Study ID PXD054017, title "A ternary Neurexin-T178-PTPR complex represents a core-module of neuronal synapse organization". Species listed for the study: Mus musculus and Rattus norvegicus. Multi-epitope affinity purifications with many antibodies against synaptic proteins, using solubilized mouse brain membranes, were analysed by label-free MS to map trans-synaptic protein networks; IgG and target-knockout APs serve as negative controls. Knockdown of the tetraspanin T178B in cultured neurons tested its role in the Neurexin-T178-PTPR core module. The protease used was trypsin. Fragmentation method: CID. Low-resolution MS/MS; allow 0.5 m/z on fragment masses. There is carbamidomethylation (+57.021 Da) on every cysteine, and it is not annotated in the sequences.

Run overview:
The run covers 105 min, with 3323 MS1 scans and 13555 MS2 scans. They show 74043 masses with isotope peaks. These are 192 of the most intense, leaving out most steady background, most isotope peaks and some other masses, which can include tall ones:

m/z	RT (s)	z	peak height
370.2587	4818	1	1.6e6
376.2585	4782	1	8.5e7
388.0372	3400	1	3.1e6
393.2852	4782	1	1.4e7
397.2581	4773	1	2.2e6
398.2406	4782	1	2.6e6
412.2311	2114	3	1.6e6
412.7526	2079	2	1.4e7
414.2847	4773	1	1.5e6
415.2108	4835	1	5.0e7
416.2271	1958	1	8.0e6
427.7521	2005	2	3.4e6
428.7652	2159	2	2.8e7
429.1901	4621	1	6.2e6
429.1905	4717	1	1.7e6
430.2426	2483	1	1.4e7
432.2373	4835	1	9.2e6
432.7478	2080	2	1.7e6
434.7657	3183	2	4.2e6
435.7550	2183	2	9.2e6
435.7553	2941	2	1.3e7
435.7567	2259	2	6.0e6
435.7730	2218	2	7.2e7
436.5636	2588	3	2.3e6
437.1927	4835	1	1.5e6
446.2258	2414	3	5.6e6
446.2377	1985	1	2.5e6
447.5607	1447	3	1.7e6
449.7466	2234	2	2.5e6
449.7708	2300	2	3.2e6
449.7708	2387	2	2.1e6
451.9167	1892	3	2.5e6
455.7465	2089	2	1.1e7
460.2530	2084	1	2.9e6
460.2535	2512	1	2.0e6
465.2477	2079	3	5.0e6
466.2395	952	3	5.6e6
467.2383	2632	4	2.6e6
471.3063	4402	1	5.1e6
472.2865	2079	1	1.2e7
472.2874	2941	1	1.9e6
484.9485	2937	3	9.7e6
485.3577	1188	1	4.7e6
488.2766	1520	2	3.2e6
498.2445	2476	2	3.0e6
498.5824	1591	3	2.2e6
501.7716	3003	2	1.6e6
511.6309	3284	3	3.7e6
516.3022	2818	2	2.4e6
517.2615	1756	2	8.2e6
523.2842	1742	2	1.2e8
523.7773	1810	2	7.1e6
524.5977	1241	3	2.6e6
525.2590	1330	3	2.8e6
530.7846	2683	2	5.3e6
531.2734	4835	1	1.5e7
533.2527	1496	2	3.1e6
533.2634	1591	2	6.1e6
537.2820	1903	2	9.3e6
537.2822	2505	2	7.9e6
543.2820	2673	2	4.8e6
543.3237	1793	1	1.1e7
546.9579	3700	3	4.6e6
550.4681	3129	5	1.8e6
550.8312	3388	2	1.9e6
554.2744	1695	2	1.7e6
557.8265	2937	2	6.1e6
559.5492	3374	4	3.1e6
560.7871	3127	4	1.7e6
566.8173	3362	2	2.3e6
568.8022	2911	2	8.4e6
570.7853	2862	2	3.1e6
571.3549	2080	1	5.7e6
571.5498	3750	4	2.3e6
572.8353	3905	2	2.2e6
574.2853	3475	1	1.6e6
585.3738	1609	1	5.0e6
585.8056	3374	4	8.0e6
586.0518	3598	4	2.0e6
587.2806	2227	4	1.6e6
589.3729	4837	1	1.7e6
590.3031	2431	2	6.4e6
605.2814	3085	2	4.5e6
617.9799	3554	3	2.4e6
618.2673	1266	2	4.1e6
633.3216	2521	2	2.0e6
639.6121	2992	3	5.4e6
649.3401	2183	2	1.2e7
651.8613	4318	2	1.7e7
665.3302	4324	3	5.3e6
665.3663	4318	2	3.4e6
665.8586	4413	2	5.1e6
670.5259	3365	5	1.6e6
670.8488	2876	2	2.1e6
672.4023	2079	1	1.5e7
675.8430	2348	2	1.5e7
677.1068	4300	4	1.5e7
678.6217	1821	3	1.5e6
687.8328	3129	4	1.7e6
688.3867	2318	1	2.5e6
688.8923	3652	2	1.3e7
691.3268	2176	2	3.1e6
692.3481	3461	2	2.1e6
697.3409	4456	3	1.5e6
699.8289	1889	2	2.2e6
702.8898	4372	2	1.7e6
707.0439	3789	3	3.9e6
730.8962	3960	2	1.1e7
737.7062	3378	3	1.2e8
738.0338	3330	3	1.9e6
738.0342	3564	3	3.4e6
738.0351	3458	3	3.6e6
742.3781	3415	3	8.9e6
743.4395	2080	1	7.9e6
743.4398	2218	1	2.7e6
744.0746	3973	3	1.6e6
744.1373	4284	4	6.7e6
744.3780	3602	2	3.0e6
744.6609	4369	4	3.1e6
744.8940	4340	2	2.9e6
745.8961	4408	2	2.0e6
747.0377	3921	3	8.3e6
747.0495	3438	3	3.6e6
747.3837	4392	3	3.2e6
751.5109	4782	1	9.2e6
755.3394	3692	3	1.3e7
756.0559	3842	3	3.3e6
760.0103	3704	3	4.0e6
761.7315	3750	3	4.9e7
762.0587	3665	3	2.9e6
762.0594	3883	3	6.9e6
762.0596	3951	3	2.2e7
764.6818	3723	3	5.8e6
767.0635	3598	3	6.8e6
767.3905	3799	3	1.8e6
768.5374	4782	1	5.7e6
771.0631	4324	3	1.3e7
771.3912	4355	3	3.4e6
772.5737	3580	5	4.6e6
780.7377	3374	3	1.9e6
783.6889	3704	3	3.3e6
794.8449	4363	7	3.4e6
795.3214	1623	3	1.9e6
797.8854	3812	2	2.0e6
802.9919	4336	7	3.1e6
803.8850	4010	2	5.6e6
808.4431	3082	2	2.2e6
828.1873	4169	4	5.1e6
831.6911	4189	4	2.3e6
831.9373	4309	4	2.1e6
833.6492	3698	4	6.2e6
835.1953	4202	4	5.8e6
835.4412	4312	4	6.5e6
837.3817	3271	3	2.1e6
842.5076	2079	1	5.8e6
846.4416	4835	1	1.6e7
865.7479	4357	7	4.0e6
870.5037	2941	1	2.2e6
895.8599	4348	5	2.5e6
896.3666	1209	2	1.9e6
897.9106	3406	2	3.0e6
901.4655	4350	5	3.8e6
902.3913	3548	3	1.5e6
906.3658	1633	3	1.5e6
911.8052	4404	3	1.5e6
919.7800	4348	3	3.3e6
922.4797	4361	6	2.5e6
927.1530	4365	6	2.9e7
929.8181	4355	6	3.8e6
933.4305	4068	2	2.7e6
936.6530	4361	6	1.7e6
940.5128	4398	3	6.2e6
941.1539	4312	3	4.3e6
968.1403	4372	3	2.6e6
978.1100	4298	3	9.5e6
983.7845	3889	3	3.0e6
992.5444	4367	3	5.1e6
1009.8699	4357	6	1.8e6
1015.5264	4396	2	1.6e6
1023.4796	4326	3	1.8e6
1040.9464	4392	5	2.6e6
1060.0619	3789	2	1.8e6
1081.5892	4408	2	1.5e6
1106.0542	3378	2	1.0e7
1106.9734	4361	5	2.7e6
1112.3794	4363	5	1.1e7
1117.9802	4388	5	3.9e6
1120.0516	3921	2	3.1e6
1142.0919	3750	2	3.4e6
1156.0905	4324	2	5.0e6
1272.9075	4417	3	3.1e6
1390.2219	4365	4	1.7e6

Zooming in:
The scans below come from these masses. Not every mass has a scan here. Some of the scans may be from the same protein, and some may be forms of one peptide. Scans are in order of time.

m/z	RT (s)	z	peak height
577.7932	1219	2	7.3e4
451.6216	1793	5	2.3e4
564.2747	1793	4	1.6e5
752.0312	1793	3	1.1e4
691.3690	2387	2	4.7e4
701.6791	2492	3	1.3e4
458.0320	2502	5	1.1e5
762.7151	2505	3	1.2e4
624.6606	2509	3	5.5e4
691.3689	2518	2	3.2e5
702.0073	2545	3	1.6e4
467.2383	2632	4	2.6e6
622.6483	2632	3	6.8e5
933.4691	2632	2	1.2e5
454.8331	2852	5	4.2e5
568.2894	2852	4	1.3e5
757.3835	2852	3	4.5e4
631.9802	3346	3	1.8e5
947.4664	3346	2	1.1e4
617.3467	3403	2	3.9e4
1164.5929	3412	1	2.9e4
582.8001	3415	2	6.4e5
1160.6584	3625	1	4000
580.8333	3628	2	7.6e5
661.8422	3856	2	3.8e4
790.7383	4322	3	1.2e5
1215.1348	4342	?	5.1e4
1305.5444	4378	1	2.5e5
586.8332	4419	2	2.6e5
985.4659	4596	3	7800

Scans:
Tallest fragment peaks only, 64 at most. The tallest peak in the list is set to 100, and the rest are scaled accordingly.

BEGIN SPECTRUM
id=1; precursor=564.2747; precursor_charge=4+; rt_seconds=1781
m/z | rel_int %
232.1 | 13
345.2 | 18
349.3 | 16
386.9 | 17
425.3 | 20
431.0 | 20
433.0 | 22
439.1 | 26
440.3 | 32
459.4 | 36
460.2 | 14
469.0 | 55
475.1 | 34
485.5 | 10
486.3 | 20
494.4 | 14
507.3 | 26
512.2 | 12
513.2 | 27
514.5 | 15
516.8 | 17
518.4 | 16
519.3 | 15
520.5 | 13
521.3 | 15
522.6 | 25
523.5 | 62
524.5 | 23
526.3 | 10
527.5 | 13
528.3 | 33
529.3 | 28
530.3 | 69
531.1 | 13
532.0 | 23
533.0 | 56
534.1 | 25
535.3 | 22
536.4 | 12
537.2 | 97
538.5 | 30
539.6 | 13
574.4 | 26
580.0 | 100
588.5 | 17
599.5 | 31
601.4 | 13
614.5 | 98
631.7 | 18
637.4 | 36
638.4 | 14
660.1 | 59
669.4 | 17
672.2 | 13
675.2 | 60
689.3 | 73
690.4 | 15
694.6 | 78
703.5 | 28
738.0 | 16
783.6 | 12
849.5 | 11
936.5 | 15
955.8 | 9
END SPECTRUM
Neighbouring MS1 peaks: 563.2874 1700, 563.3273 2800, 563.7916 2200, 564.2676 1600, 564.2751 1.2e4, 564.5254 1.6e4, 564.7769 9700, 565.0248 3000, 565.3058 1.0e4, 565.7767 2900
What it could be:
  RPKPRPPTDICSCDDNLGR (0.99)
Peak assignments: y2 at 232.1, y3 at 345.2, b11^3 at 440.3, y4 at 459.4, y4 M+1 at 460.2, y8^2 at 469.0, b9-H2O^2 at 514.5, b9^2 at 523.5, y5 at 574.4, b10^2 at 580.0, b15^3 at 599.5, b16^3 at 637.4, b11^2 at 660.1, b17^3 at 675.2, y6 at 689.3, y6 M+1 at 690.4, b12^2 at 703.5, b13^2 at 783.6, y7 at 849.5, y8 at 936.5, b16^2 at 955.8

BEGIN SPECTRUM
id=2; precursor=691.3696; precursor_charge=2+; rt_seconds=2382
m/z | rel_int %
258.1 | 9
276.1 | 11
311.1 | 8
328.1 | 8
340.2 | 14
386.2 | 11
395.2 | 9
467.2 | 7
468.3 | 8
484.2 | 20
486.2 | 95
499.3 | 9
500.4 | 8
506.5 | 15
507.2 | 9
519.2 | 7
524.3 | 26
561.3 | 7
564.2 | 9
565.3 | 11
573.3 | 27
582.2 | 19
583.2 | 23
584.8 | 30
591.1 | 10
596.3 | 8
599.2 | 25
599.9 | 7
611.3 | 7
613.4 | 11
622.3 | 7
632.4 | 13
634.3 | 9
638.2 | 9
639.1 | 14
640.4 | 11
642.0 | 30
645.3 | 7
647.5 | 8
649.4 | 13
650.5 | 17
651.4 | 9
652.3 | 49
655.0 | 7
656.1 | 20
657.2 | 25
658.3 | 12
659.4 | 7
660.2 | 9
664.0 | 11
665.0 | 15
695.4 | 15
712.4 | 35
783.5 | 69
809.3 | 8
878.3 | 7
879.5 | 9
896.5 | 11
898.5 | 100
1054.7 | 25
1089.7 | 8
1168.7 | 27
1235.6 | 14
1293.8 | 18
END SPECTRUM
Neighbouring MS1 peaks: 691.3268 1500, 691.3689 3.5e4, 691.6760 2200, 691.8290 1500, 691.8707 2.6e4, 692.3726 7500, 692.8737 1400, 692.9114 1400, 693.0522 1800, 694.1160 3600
What it could be:
  VNNK[Formyl]DLPSPIEK (0.90)
Peak assignments: y2-H2O at 258.1, y2 at 276.1, b3-NH3 at 311.1, b3 at 328.1, b4-NH3 at 467.2, y4-H2O at 468.3, b4 at 484.2, y4 at 486.2, y5 at 573.3, b5-NH3 at 582.2, y10^2 at 584.8, b5 at 599.2, y11^2 at 642.0, y6-H2O at 652.3, b6-NH3 at 695.4, b6 at 712.4, y7 at 783.5, b7 at 809.3, b8-H2O at 878.3, b8 at 896.5, y8 at 898.5, y9 at 1054.7, b10-NH3 at 1089.7, y10 at 1168.7, b11 at 1235.6

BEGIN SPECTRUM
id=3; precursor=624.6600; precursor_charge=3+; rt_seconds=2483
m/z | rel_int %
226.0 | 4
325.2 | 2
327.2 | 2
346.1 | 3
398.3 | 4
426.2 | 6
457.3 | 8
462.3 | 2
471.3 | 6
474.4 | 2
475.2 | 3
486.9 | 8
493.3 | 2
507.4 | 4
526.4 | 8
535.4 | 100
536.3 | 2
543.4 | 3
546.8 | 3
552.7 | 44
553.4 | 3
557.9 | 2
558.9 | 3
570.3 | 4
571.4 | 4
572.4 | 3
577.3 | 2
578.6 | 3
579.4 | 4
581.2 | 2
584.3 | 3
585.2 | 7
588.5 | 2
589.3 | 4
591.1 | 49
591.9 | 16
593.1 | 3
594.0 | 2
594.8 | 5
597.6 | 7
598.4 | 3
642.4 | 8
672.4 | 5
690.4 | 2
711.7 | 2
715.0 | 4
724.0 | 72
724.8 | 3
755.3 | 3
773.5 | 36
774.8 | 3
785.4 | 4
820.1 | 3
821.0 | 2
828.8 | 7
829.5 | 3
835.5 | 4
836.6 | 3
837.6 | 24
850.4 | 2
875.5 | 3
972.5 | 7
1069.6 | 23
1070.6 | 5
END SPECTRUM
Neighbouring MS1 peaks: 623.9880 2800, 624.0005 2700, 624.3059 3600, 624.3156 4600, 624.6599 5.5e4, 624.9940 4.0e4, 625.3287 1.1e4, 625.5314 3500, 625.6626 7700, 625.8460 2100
What it could be:
  TPQVYTIPPPREQMSK (0.99)
Peak assignments: b3 at 327.2, b4 at 426.2, y4-H2O at 475.2, y8^2 at 486.9, y4 at 493.3, y9-H2O^2 at 526.4, y9^2 at 535.4, b5 at 589.3, y15^3 at 591.1, y11^2 at 642.4, y12^2 at 724.0, y13^2 at 773.5, b7-H2O at 785.4, y14^2 at 837.6, y7 at 875.5, y8 at 972.5, y9 at 1069.6, y9 M+1 at 1070.6

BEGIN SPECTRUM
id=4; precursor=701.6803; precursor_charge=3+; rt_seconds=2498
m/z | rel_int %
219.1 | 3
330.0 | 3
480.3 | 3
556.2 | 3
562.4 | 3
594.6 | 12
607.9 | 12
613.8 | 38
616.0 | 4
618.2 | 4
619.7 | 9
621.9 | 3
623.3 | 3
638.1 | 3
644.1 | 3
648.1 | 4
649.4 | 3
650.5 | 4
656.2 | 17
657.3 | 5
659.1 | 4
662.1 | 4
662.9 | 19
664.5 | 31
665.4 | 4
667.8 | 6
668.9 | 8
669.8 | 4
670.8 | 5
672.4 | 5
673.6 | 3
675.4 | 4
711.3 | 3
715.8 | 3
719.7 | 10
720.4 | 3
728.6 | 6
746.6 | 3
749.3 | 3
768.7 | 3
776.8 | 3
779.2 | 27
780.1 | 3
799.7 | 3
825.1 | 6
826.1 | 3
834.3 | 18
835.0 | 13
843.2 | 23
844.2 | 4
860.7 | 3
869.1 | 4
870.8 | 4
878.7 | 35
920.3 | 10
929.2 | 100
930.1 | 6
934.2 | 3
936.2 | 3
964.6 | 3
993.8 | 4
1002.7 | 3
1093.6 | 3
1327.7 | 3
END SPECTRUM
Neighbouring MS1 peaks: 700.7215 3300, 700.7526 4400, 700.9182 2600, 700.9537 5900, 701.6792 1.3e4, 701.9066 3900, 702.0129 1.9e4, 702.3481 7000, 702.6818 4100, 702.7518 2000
What it could be:
  VFTAQTQPHEEQLNGTFR (0.99)
Peak assignments: a2 at 219.1, y4 at 480.3, y16-H2O^3 at 613.8, y10^2 at 616.0, y16^3 at 619.7, y17-H2O^3 at 662.9, y11^2 at 664.5, y12-H2O^2 or y12-NH3^2 at 719.7, y12^2 at 728.6, y13^2 at 779.2, y14-H2O^2 or y14-NH3^2 at 834.3, y14^2 at 843.2, y15^2 at 878.7, y16-H2O^2 or y16-NH3^2 at 920.3, y16^2 at 929.2, y8 at 964.6, y17^2 at 1002.7, y9 at 1093.6, y11 at 1327.7

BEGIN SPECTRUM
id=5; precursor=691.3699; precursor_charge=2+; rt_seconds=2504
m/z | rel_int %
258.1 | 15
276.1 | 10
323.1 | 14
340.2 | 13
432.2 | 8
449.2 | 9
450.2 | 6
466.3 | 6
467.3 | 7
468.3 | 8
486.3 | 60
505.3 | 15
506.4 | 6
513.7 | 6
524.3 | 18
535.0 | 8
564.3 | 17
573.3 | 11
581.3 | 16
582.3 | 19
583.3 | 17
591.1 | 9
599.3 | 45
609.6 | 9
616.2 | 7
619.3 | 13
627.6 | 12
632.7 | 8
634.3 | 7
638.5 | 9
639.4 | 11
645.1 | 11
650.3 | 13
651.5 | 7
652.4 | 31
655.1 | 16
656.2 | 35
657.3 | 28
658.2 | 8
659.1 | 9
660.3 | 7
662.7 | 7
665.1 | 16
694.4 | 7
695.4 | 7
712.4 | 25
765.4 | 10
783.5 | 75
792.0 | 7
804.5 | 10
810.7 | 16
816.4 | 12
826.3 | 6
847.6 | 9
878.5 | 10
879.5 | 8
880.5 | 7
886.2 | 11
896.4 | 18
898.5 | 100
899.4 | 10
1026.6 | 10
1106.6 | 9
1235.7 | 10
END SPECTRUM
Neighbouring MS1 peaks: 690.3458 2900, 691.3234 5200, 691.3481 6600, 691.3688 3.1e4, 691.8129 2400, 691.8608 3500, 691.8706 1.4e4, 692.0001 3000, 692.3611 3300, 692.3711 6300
Same precursor as scan 2, but 2 min later. A modification may sit on another residue here, which would move the fragments between the two sites. Shared peaks include scan 2's b6, b8, b11, y2, y4, y5, y7 and y8.
What it could be:
  [Formyl]-VNNKDLPSPIEK (0.90)
Peak assignments: y2-H2O at 258.1, y2 at 276.1, b4-H2O at 466.3, b4-NH3 at 467.3, y4-H2O at 468.3, y4 at 486.3, y5 at 573.3, b5-H2O at 581.3, b5-NH3 at 582.3, b5 at 599.3, y6-H2O at 652.4, b6-H2O at 694.4, b6 at 712.4, y7 at 783.5, b8-H2O at 878.5, b8 at 896.4, y8 at 898.5, y8 M+1 at 899.4, y9 at 1026.6, b10 at 1106.6, b11 at 1235.7

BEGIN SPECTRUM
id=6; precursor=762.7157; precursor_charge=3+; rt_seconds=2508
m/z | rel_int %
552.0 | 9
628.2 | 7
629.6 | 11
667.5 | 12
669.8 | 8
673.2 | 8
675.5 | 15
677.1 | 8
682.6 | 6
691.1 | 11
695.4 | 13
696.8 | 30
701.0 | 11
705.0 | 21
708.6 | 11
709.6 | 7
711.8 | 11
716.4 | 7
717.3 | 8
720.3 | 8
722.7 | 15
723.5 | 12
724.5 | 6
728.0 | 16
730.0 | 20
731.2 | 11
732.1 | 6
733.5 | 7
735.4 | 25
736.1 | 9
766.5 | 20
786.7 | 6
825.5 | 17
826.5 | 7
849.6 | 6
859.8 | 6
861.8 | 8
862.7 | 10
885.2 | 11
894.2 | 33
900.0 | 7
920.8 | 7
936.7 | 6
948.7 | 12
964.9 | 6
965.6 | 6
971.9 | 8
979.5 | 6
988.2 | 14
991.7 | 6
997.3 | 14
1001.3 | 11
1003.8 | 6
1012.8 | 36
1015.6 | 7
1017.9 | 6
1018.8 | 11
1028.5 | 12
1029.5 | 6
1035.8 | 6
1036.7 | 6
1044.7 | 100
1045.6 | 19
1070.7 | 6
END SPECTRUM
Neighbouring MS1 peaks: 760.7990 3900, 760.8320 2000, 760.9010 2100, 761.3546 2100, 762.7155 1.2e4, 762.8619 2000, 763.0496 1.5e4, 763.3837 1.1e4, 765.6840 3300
What it could be:
  VVSTLHIQHQDWM[Oxidation]SGKEFK (0.95)
Peak assignments: y6 at 695.4, y11^2 at 705.0, y13^2 at 825.5, y14^2 at 894.2, b17^2 at 997.3, y16^2 at 1001.3, b9 at 1015.6, y8 at 1028.5, y8 M+1 at 1029.5, y17^2 at 1044.7, b18^2 at 1070.7

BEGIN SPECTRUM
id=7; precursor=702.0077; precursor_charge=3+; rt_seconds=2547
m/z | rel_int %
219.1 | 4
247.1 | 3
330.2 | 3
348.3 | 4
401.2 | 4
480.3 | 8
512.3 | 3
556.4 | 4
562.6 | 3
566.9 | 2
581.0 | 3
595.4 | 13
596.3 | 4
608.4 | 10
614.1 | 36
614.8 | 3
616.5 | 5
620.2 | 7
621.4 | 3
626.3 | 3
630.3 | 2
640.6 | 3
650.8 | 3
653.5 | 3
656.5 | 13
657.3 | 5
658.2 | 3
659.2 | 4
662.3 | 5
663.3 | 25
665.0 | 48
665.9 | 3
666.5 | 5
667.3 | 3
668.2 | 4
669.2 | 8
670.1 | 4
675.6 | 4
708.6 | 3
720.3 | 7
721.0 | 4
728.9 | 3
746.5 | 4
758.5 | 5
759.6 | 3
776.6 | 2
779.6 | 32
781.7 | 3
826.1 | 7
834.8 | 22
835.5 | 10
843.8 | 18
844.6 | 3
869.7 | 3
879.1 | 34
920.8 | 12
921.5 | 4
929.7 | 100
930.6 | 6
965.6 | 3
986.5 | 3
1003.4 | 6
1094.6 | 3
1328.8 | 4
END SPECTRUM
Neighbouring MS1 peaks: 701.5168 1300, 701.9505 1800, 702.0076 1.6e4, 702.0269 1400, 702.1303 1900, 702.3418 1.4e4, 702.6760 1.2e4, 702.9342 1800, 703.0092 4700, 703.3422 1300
Relative to scan 4, this peptide measures about 0.98 Da heavier. Recurring here: that scan's y4, y12^2, y13^2 and y15^2.
What it could be:
  VFTAQTQPHEEQLN[Deamidated]GTFR (0.98)
Peak assignments: a2 at 219.1, b2 at 247.1, b3-H2O at 330.2, b3 at 348.3, b4-H2O at 401.2, y4 at 480.3, y5 at 595.4, y5 M+1 at 596.3, y16-H2O^3 at 614.1, y10^2 at 616.5, b6-H2O at 630.3, y17-H2O^3 at 663.3, y11^2 at 665.0, y17^3 at 669.2, y12^2 at 728.9, b7 at 776.6, y13^2 at 779.6, y14-H2O^2 or y14-NH3^2 at 834.8, y14^2 at 843.8, y15^2 at 879.1, y16-H2O^2 or y16-NH3^2 at 920.8, y16^2 at 929.7, y9 at 1094.6, y11 at 1328.8

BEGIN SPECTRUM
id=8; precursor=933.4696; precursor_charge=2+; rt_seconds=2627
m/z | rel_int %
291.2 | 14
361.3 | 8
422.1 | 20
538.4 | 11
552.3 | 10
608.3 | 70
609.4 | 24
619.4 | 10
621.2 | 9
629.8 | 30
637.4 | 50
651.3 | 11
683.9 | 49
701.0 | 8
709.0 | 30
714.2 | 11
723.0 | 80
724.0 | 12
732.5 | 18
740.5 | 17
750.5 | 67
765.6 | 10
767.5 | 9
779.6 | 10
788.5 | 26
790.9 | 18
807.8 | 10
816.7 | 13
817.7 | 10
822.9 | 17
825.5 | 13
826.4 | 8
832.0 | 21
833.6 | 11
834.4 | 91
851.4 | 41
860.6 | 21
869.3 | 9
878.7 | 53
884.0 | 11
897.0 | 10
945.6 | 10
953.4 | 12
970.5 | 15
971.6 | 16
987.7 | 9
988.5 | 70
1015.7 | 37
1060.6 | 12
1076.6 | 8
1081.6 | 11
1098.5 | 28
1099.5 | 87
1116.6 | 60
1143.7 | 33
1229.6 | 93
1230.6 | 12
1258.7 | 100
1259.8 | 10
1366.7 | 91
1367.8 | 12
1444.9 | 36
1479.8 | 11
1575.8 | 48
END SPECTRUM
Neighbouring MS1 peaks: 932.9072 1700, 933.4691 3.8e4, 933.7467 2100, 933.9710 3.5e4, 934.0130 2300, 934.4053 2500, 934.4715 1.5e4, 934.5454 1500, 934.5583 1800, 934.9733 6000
Compared with scan 6, this peptide measures about 420.20 Da lighter. The peaks in common include that scan's b9. Moved by the same mass, divided by the ion's charge: scan 6's y8 to 608.3 (y5 here), y14^2 to 683.9 (y11^2 here), y16^2 to 790.9 (y13^2 here).
What it could be:
  VVSTLHIQHQDWMSGK (0.99)
Peak assignments: y3 at 291.2, y5 at 608.3, y5 M+1 at 609.4, b6-H2O at 619.4, b6 at 637.4, y11^2 at 683.9, b12^2 at 723.0, b7-H2O at 732.5, y12^2 at 740.5, b7 at 750.5, b13^2 at 788.5, y13^2 at 790.9, y14-H2O^2 at 825.5, b14^2 at 832.0, y14^2 or y7-NH3 at 834.4, y7 at 851.4, b8-H2O at 860.6, b8 at 878.7, y15^2 at 884.0, y8-H2O at 970.5, a9 at 987.7, y8 at 988.5, b9 at 1015.7, y9-H2O at 1098.5, y9-NH3 at 1099.5, y9 at 1116.6, b10 at 1143.7, y10 at 1229.6, y10 M+1 at 1230.6, b11 at 1258.7, b11 M+1 at 1259.8, y11 at 1366.7, y11 M+1 at 1367.8, b12 at 1444.9, y12 at 1479.8, b13 at 1575.8

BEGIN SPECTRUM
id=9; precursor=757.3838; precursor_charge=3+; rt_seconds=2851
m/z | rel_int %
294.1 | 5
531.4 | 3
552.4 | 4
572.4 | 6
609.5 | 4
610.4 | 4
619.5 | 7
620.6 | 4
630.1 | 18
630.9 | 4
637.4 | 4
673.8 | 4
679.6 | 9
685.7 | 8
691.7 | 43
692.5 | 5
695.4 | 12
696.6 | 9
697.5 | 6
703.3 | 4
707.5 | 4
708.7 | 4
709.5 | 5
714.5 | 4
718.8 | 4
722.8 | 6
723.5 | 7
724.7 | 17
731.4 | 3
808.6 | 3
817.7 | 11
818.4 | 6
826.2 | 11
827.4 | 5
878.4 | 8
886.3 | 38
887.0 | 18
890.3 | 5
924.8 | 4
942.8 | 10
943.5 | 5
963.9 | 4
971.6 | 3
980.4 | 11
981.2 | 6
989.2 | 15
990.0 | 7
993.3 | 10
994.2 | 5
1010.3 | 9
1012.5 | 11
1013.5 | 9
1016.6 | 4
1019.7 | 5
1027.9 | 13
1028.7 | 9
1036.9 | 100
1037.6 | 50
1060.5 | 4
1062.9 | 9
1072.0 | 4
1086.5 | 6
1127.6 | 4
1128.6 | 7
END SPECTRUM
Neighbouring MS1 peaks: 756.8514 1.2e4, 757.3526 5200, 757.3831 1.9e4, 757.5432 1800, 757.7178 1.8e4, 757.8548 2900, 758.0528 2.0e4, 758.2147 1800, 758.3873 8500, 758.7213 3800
Relative to scan 6, this peptide measures about 16.00 Da lighter. Recurring here: scan 6's y6. Shifted by that mass, divided by the ion's charge: scan 6's b17^2 to 989.2, b18^2 to 1062.9, y8 to 1012.5, y13^2 to 817.7, y14^2 to 886.3.
What it could be:
  VVSTLHIQHQDWMSGKEFK (0.99)
Peak assignments: y2 at 294.1, b10^2 at 572.4, b11^2 at 630.1, b6 at 637.4, y17^3 at 691.7, y6 at 695.4, b12^2 at 722.8, y18^3 at 724.7, y13^2 at 817.7, y7 at 826.2, y7 M+1 at 827.4, b8 at 878.4, y14^2 at 886.3, y15^2 at 942.8, b17-H2O^2 or b17-NH3^2 at 980.4, b17^2 at 989.2, y16^2 at 993.3, y8 at 1012.5, y17^2 at 1036.9, b18^2 at 1062.9, y9 at 1127.6

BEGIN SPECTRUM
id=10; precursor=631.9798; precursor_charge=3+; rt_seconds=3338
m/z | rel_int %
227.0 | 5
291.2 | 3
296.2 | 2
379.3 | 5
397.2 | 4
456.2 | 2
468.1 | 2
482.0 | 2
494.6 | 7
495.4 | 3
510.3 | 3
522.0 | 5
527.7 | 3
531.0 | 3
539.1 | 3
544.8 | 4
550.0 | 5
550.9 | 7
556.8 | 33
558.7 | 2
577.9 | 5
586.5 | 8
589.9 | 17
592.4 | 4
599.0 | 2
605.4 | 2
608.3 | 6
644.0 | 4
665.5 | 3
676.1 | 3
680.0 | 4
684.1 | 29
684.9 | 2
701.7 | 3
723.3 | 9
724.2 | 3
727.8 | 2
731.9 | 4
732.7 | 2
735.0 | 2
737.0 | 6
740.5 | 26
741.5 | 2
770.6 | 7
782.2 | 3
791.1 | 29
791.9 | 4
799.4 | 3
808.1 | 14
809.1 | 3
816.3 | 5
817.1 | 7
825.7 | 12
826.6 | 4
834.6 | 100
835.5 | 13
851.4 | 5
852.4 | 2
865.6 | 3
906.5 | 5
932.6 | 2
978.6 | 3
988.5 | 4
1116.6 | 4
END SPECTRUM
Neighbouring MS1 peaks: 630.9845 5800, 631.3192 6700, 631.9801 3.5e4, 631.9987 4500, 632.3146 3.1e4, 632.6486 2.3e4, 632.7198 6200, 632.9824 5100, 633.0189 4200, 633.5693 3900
Against scan 8, this peptide measures about 27.99 Da heavier. Shared peaks include scan 8's y3, y5, y7, y8, y9, y11^2, y12^2 and y13^2. Moved by the same mass, divided by the ion's charge: scan 8's b6 to 665.5, b8 to 906.5, b12^2 to 737.0.
What it could be:
  [Formyl]-VVSTLHIQHQDWMSGK (0.85)
Peak assignments: y3 at 291.2, b3-H2O at 296.2, b4-H2O at 397.2, b5-H2O at 510.3, y14^3 at 556.8, b10^2 at 586.5, y15^3 at 589.9, y5 at 608.3, b11^2 at 644.0, b6 at 665.5, y11^2 at 684.1, y6 at 723.3, y6 M+1 at 724.2, b12^2 at 737.0, y12^2 at 740.5, y13^2 at 791.1, y14-H2O^2 at 825.7, y14^2 at 834.6, y7 at 851.4, y7 M+1 at 852.4, b8 at 906.5, y8 at 988.5, y9 at 1116.6

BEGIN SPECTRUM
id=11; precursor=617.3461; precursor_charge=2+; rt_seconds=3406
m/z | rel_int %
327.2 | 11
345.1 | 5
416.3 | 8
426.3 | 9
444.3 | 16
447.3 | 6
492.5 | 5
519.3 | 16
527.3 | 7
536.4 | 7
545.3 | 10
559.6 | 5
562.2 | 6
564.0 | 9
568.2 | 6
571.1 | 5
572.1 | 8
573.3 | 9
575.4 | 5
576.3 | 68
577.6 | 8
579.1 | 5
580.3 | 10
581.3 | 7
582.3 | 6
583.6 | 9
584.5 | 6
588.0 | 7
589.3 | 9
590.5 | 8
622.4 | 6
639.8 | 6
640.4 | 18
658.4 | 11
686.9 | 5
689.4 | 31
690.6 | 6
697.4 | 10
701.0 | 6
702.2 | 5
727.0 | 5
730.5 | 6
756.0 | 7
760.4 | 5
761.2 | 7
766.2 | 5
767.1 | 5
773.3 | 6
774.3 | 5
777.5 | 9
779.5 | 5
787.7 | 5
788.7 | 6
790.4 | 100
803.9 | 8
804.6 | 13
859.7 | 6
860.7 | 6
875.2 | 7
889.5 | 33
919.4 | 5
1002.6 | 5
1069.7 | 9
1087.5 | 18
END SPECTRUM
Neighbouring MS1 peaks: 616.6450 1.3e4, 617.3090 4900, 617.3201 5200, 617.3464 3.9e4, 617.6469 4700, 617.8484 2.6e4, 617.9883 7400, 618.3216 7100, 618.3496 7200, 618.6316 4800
What it could be:
  SGSLVTLGCLVK (0.99)
Peak assignments: b4-H2O at 327.2, a5 at 416.3, b5-H2O at 426.3, b5 at 444.3, y4 at 519.3, b6-H2O at 527.3, b6 at 545.3, y5 at 576.3, b7-H2O at 640.4, b7 at 658.4, y6 at 689.4, y6 M+1 at 690.6, b8-H2O at 697.4, y7 at 790.4, y8 at 889.5, y9 at 1002.6, b11 at 1087.5

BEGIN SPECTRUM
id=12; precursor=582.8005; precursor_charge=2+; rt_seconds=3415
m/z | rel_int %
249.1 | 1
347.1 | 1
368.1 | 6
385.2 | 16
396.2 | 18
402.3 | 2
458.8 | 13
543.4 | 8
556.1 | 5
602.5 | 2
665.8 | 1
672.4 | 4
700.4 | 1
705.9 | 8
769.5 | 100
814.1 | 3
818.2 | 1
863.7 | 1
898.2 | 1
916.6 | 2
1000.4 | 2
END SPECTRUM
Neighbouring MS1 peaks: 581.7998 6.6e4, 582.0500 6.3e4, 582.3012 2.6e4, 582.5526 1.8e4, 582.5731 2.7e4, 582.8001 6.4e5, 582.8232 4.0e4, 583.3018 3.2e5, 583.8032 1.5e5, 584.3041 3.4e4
What it could be:
  [Formyl]-GYFPEPVTVK (0.85)
Peak assignments: b2 at 249.1, a3 at 368.1, y7^2 at 385.2, b3 at 396.2, y8^2 at 458.8, y5 at 543.4, y6 at 672.4, y7 at 769.5, y8 at 916.6, b9-H2O at 1000.4

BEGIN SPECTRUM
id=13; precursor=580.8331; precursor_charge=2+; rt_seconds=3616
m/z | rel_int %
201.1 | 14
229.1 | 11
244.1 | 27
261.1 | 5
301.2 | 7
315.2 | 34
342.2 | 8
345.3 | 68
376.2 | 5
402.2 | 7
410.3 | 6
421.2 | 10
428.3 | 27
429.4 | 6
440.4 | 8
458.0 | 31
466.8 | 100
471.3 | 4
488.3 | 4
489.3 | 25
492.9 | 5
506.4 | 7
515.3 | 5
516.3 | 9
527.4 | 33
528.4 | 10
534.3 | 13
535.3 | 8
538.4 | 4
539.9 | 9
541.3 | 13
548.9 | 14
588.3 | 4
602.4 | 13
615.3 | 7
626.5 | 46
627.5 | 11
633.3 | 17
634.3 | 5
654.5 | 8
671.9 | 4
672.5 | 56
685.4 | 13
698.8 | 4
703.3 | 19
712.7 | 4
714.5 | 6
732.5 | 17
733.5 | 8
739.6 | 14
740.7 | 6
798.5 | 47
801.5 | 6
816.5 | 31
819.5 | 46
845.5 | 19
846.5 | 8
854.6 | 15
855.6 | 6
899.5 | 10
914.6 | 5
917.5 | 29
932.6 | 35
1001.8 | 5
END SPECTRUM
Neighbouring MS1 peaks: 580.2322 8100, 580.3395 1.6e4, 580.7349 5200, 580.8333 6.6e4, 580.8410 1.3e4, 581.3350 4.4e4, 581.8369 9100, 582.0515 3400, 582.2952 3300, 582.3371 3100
What it could be:
  DILM[Oxidation]ITLTPK (0.99)
Peak assignments: a2 at 201.1, b2 at 229.1, y2 at 244.1, b3 at 342.2, y3 at 345.3, y7^2 at 410.3, y4-H2O at 440.4, y8^2 at 466.8, b4-H2O at 471.3, b4 at 489.3, y5-H2O at 541.3, b5 at 602.4, y6-H2O at 654.5, y6 at 672.5, b6-H2O at 685.4, b6 at 703.3, b7-H2O at 798.5, y7-H2O at 801.5, b7 at 816.5, y7 at 819.5, b8-H2O at 899.5, y8-H2O at 914.6, b8 at 917.5, y8 at 932.6

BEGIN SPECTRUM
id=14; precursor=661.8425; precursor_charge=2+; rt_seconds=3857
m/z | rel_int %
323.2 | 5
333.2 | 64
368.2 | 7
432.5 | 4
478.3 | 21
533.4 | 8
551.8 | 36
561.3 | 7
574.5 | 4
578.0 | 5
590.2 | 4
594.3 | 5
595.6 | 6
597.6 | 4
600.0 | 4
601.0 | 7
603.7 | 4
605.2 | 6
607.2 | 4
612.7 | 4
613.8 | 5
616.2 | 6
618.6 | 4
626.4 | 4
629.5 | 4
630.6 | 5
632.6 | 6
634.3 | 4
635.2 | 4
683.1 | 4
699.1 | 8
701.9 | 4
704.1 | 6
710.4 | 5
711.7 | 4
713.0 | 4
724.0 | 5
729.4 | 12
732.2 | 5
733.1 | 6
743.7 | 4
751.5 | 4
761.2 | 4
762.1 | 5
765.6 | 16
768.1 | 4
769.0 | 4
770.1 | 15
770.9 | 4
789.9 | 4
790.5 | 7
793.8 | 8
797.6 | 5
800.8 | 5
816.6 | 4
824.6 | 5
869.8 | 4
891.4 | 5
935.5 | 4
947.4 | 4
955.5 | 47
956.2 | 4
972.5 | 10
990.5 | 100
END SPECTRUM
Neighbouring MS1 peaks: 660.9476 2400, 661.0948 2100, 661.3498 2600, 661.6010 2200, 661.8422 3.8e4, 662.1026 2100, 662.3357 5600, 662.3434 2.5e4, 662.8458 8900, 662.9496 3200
What it could be:
  GYFPEPVTVKW (0.99)
Peak assignments: y2 at 333.2, b3 at 368.2, y8^2 at 478.3, y4 at 533.4, y9^2 at 551.8, b5 at 594.3, y6 at 729.4, b7 at 790.5, b8 at 891.4, y8 at 955.5, b9-H2O at 972.5, b9 at 990.5

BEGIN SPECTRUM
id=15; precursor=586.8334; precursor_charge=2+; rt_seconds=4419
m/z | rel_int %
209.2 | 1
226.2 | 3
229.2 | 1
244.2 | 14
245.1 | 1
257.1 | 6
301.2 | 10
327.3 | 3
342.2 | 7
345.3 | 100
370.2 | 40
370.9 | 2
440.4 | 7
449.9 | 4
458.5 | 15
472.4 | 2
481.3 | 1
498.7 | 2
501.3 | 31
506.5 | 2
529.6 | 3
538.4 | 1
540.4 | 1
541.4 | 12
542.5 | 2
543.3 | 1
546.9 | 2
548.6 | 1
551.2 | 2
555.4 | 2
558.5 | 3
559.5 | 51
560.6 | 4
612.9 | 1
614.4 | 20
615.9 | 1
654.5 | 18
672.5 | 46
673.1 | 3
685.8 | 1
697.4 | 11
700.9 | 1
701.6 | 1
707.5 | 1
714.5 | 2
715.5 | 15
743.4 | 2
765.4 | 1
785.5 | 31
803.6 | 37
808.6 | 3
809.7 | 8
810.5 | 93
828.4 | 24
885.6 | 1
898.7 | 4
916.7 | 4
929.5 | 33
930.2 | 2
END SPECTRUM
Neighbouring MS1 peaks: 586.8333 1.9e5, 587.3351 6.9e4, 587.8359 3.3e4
Relative to scan 13, the neutral mass is about 12.00 Da heavier. Shared peaks include that scan's y2, y3 and y6. Moved by the same mass: that scan's b4 to 501.3, b5 to 614.4, b6 to 715.5, b7 to 828.4, b8 to 929.5.
What it could be:
  [Formyl]-DILMITLTPK (0.90)
Peak assignments: y2-H2O at 226.2, y2 at 244.2, b2 at 257.1, y3-H2O at 327.3, a3 at 342.2, y3 at 345.3, b3 at 370.2, y4-H2O at 440.4, y8-H2O^2 at 449.9, y4 at 458.5, b4 at 501.3, y5-H2O at 541.4, y5 at 559.5, y5 M+1 at 560.6, b5 at 614.4, y6-H2O at 654.5, y6 at 672.5, b6-H2O at 697.4, b6 at 715.5, y7 at 803.6, b7-H2O at 810.5, b7 at 828.4, y8-H2O at 898.7, y8 at 916.7, b8 at 929.5

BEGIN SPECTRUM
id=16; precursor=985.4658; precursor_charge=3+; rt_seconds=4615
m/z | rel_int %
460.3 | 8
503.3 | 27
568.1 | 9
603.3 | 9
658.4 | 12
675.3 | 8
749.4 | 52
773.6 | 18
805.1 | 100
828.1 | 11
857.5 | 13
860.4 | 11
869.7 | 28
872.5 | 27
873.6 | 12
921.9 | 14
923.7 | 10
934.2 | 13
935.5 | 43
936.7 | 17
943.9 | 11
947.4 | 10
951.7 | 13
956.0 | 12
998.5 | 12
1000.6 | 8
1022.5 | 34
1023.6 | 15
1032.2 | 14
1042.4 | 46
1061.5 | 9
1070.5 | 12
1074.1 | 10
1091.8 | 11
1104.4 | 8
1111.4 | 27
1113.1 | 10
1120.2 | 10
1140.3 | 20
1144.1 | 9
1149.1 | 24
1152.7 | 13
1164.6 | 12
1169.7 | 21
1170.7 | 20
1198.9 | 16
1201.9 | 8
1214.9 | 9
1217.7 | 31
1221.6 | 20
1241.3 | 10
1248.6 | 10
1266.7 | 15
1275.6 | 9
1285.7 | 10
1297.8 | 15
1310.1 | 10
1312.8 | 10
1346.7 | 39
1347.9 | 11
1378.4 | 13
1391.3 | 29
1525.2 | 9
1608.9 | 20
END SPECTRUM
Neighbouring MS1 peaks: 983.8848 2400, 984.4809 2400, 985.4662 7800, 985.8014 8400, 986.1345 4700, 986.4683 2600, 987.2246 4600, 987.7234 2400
What it could be:
  VTCVVVDVSEEEPDVQFSWFVDNVR (0.99)
Peak assignments: b4 at 460.3, y4 at 503.3, b6 at 658.4, y6 at 749.4, b7 at 773.6, y13^2 at 805.1, y14^2 at 869.7, b8 at 872.5, b8 M+1 at 873.6, y15^2 at 934.2, y7 at 935.5, y7 M+1 at 936.7, y16^2 at 998.5, y8 at 1022.5, y8 M+1 at 1023.6, y17^2 at 1042.4, b10-H2O at 1070.5, y18^2 at 1091.8, y19^2 at 1149.1, y9 at 1169.7, y20^2 at 1198.9, b11 at 1217.7, y10 or y22^2 at 1297.8, b12 at 1346.7, b12 M+1 at 1347.9, y13 at 1608.9

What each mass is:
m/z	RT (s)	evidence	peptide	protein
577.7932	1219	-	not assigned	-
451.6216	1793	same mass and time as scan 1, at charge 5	RPKPRPPTDICSCDDNLGR	Ig gamma-2C chain C region (P20762)
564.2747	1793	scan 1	RPKPRPPTDICSCDDNLGR	Ig gamma-2C chain C region (P20762)
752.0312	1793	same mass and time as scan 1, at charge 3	RPKPRPPTDICSCDDNLGR	Ig gamma-2C chain C region (P20762)
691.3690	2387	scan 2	VNNK[Formyl]DLPSPIEK	Ig gamma-2C chain C region (P20762)
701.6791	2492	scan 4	VFTAQTQPHEEQLNGTFR	Ig gamma-2C chain C region (P20762)
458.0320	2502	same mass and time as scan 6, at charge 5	VVSTLHIQHQDWM[Oxidation]SGKEFK	Ig gamma-2C chain C region (P20762)
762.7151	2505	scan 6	VVSTLHIQHQDWM[Oxidation]SGKEFK	Ig gamma-2C chain C region (P20762)
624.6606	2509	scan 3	TPQVYTIPPPREQMSK	Ig gamma-2C chain C region (P20762)
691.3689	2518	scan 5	[Formyl]-VNNKDLPSPIEK	Ig gamma-2C chain C region (P20762)
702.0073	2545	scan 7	VFTAQTQPHEEQLN[Deamidated]GTFR	Ig gamma-2C chain C region (P20762)
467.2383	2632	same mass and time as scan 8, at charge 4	VVSTLHIQHQDWMSGK	Ig gamma-2C chain C region (P20762)
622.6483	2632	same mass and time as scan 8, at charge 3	VVSTLHIQHQDWMSGK	Ig gamma-2C chain C region (P20762)
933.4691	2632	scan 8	VVSTLHIQHQDWMSGK	Ig gamma-2C chain C region (P20762)
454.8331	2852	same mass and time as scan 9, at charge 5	VVSTLHIQHQDWMSGKEFK	Ig gamma-2C chain C region (P20762)
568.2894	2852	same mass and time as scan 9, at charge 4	VVSTLHIQHQDWMSGKEFK	Ig gamma-2C chain C region (P20762)
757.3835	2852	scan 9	VVSTLHIQHQDWMSGKEFK	Ig gamma-2C chain C region (P20762)
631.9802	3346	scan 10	[Formyl]-VVSTLHIQHQDWMSGK	Ig gamma-2C chain C region (P20762)
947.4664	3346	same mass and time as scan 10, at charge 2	[Formyl]-VVSTLHIQHQDWMSGK	Ig gamma-2C chain C region (P20762)
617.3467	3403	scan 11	SGSLVTLGCLVK	Ig gamma-2C chain C region (P20762)
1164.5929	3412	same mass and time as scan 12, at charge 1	[Formyl]-GYFPEPVTVK	Ig gamma-2C chain C region (P20762)
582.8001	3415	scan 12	[Formyl]-GYFPEPVTVK	Ig gamma-2C chain C region (P20762)
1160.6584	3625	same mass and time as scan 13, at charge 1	DILM[Oxidation]ITLTPK	Ig gamma-2C chain C region (P20762)
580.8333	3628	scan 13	DILM[Oxidation]ITLTPK	Ig gamma-2C chain C region (P20762)
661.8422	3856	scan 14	GYFPEPVTVKW	Ig gamma-2C chain C region (P20762)
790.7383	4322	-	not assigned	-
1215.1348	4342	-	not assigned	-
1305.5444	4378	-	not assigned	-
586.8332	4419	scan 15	[Formyl]-DILMITLTPK	Ig gamma-2C chain C region (P20762)
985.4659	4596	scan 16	VTCVVVDVSEEEPDVQFSWFVDNVR	Ig gamma-2C chain C region (P20762)

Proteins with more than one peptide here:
- Scans 1, 2, 3, 4, 5, 6, 7, 8, 9, 10, 11, 12, 13, 14, 15 and 16: 11 peptides of Ig gamma-2C chain C region (P20762, Rattus norvegicus). These scans cover residues 19-41, 101-119, 131-202, 205-216 and 227-242 of its 329 residues.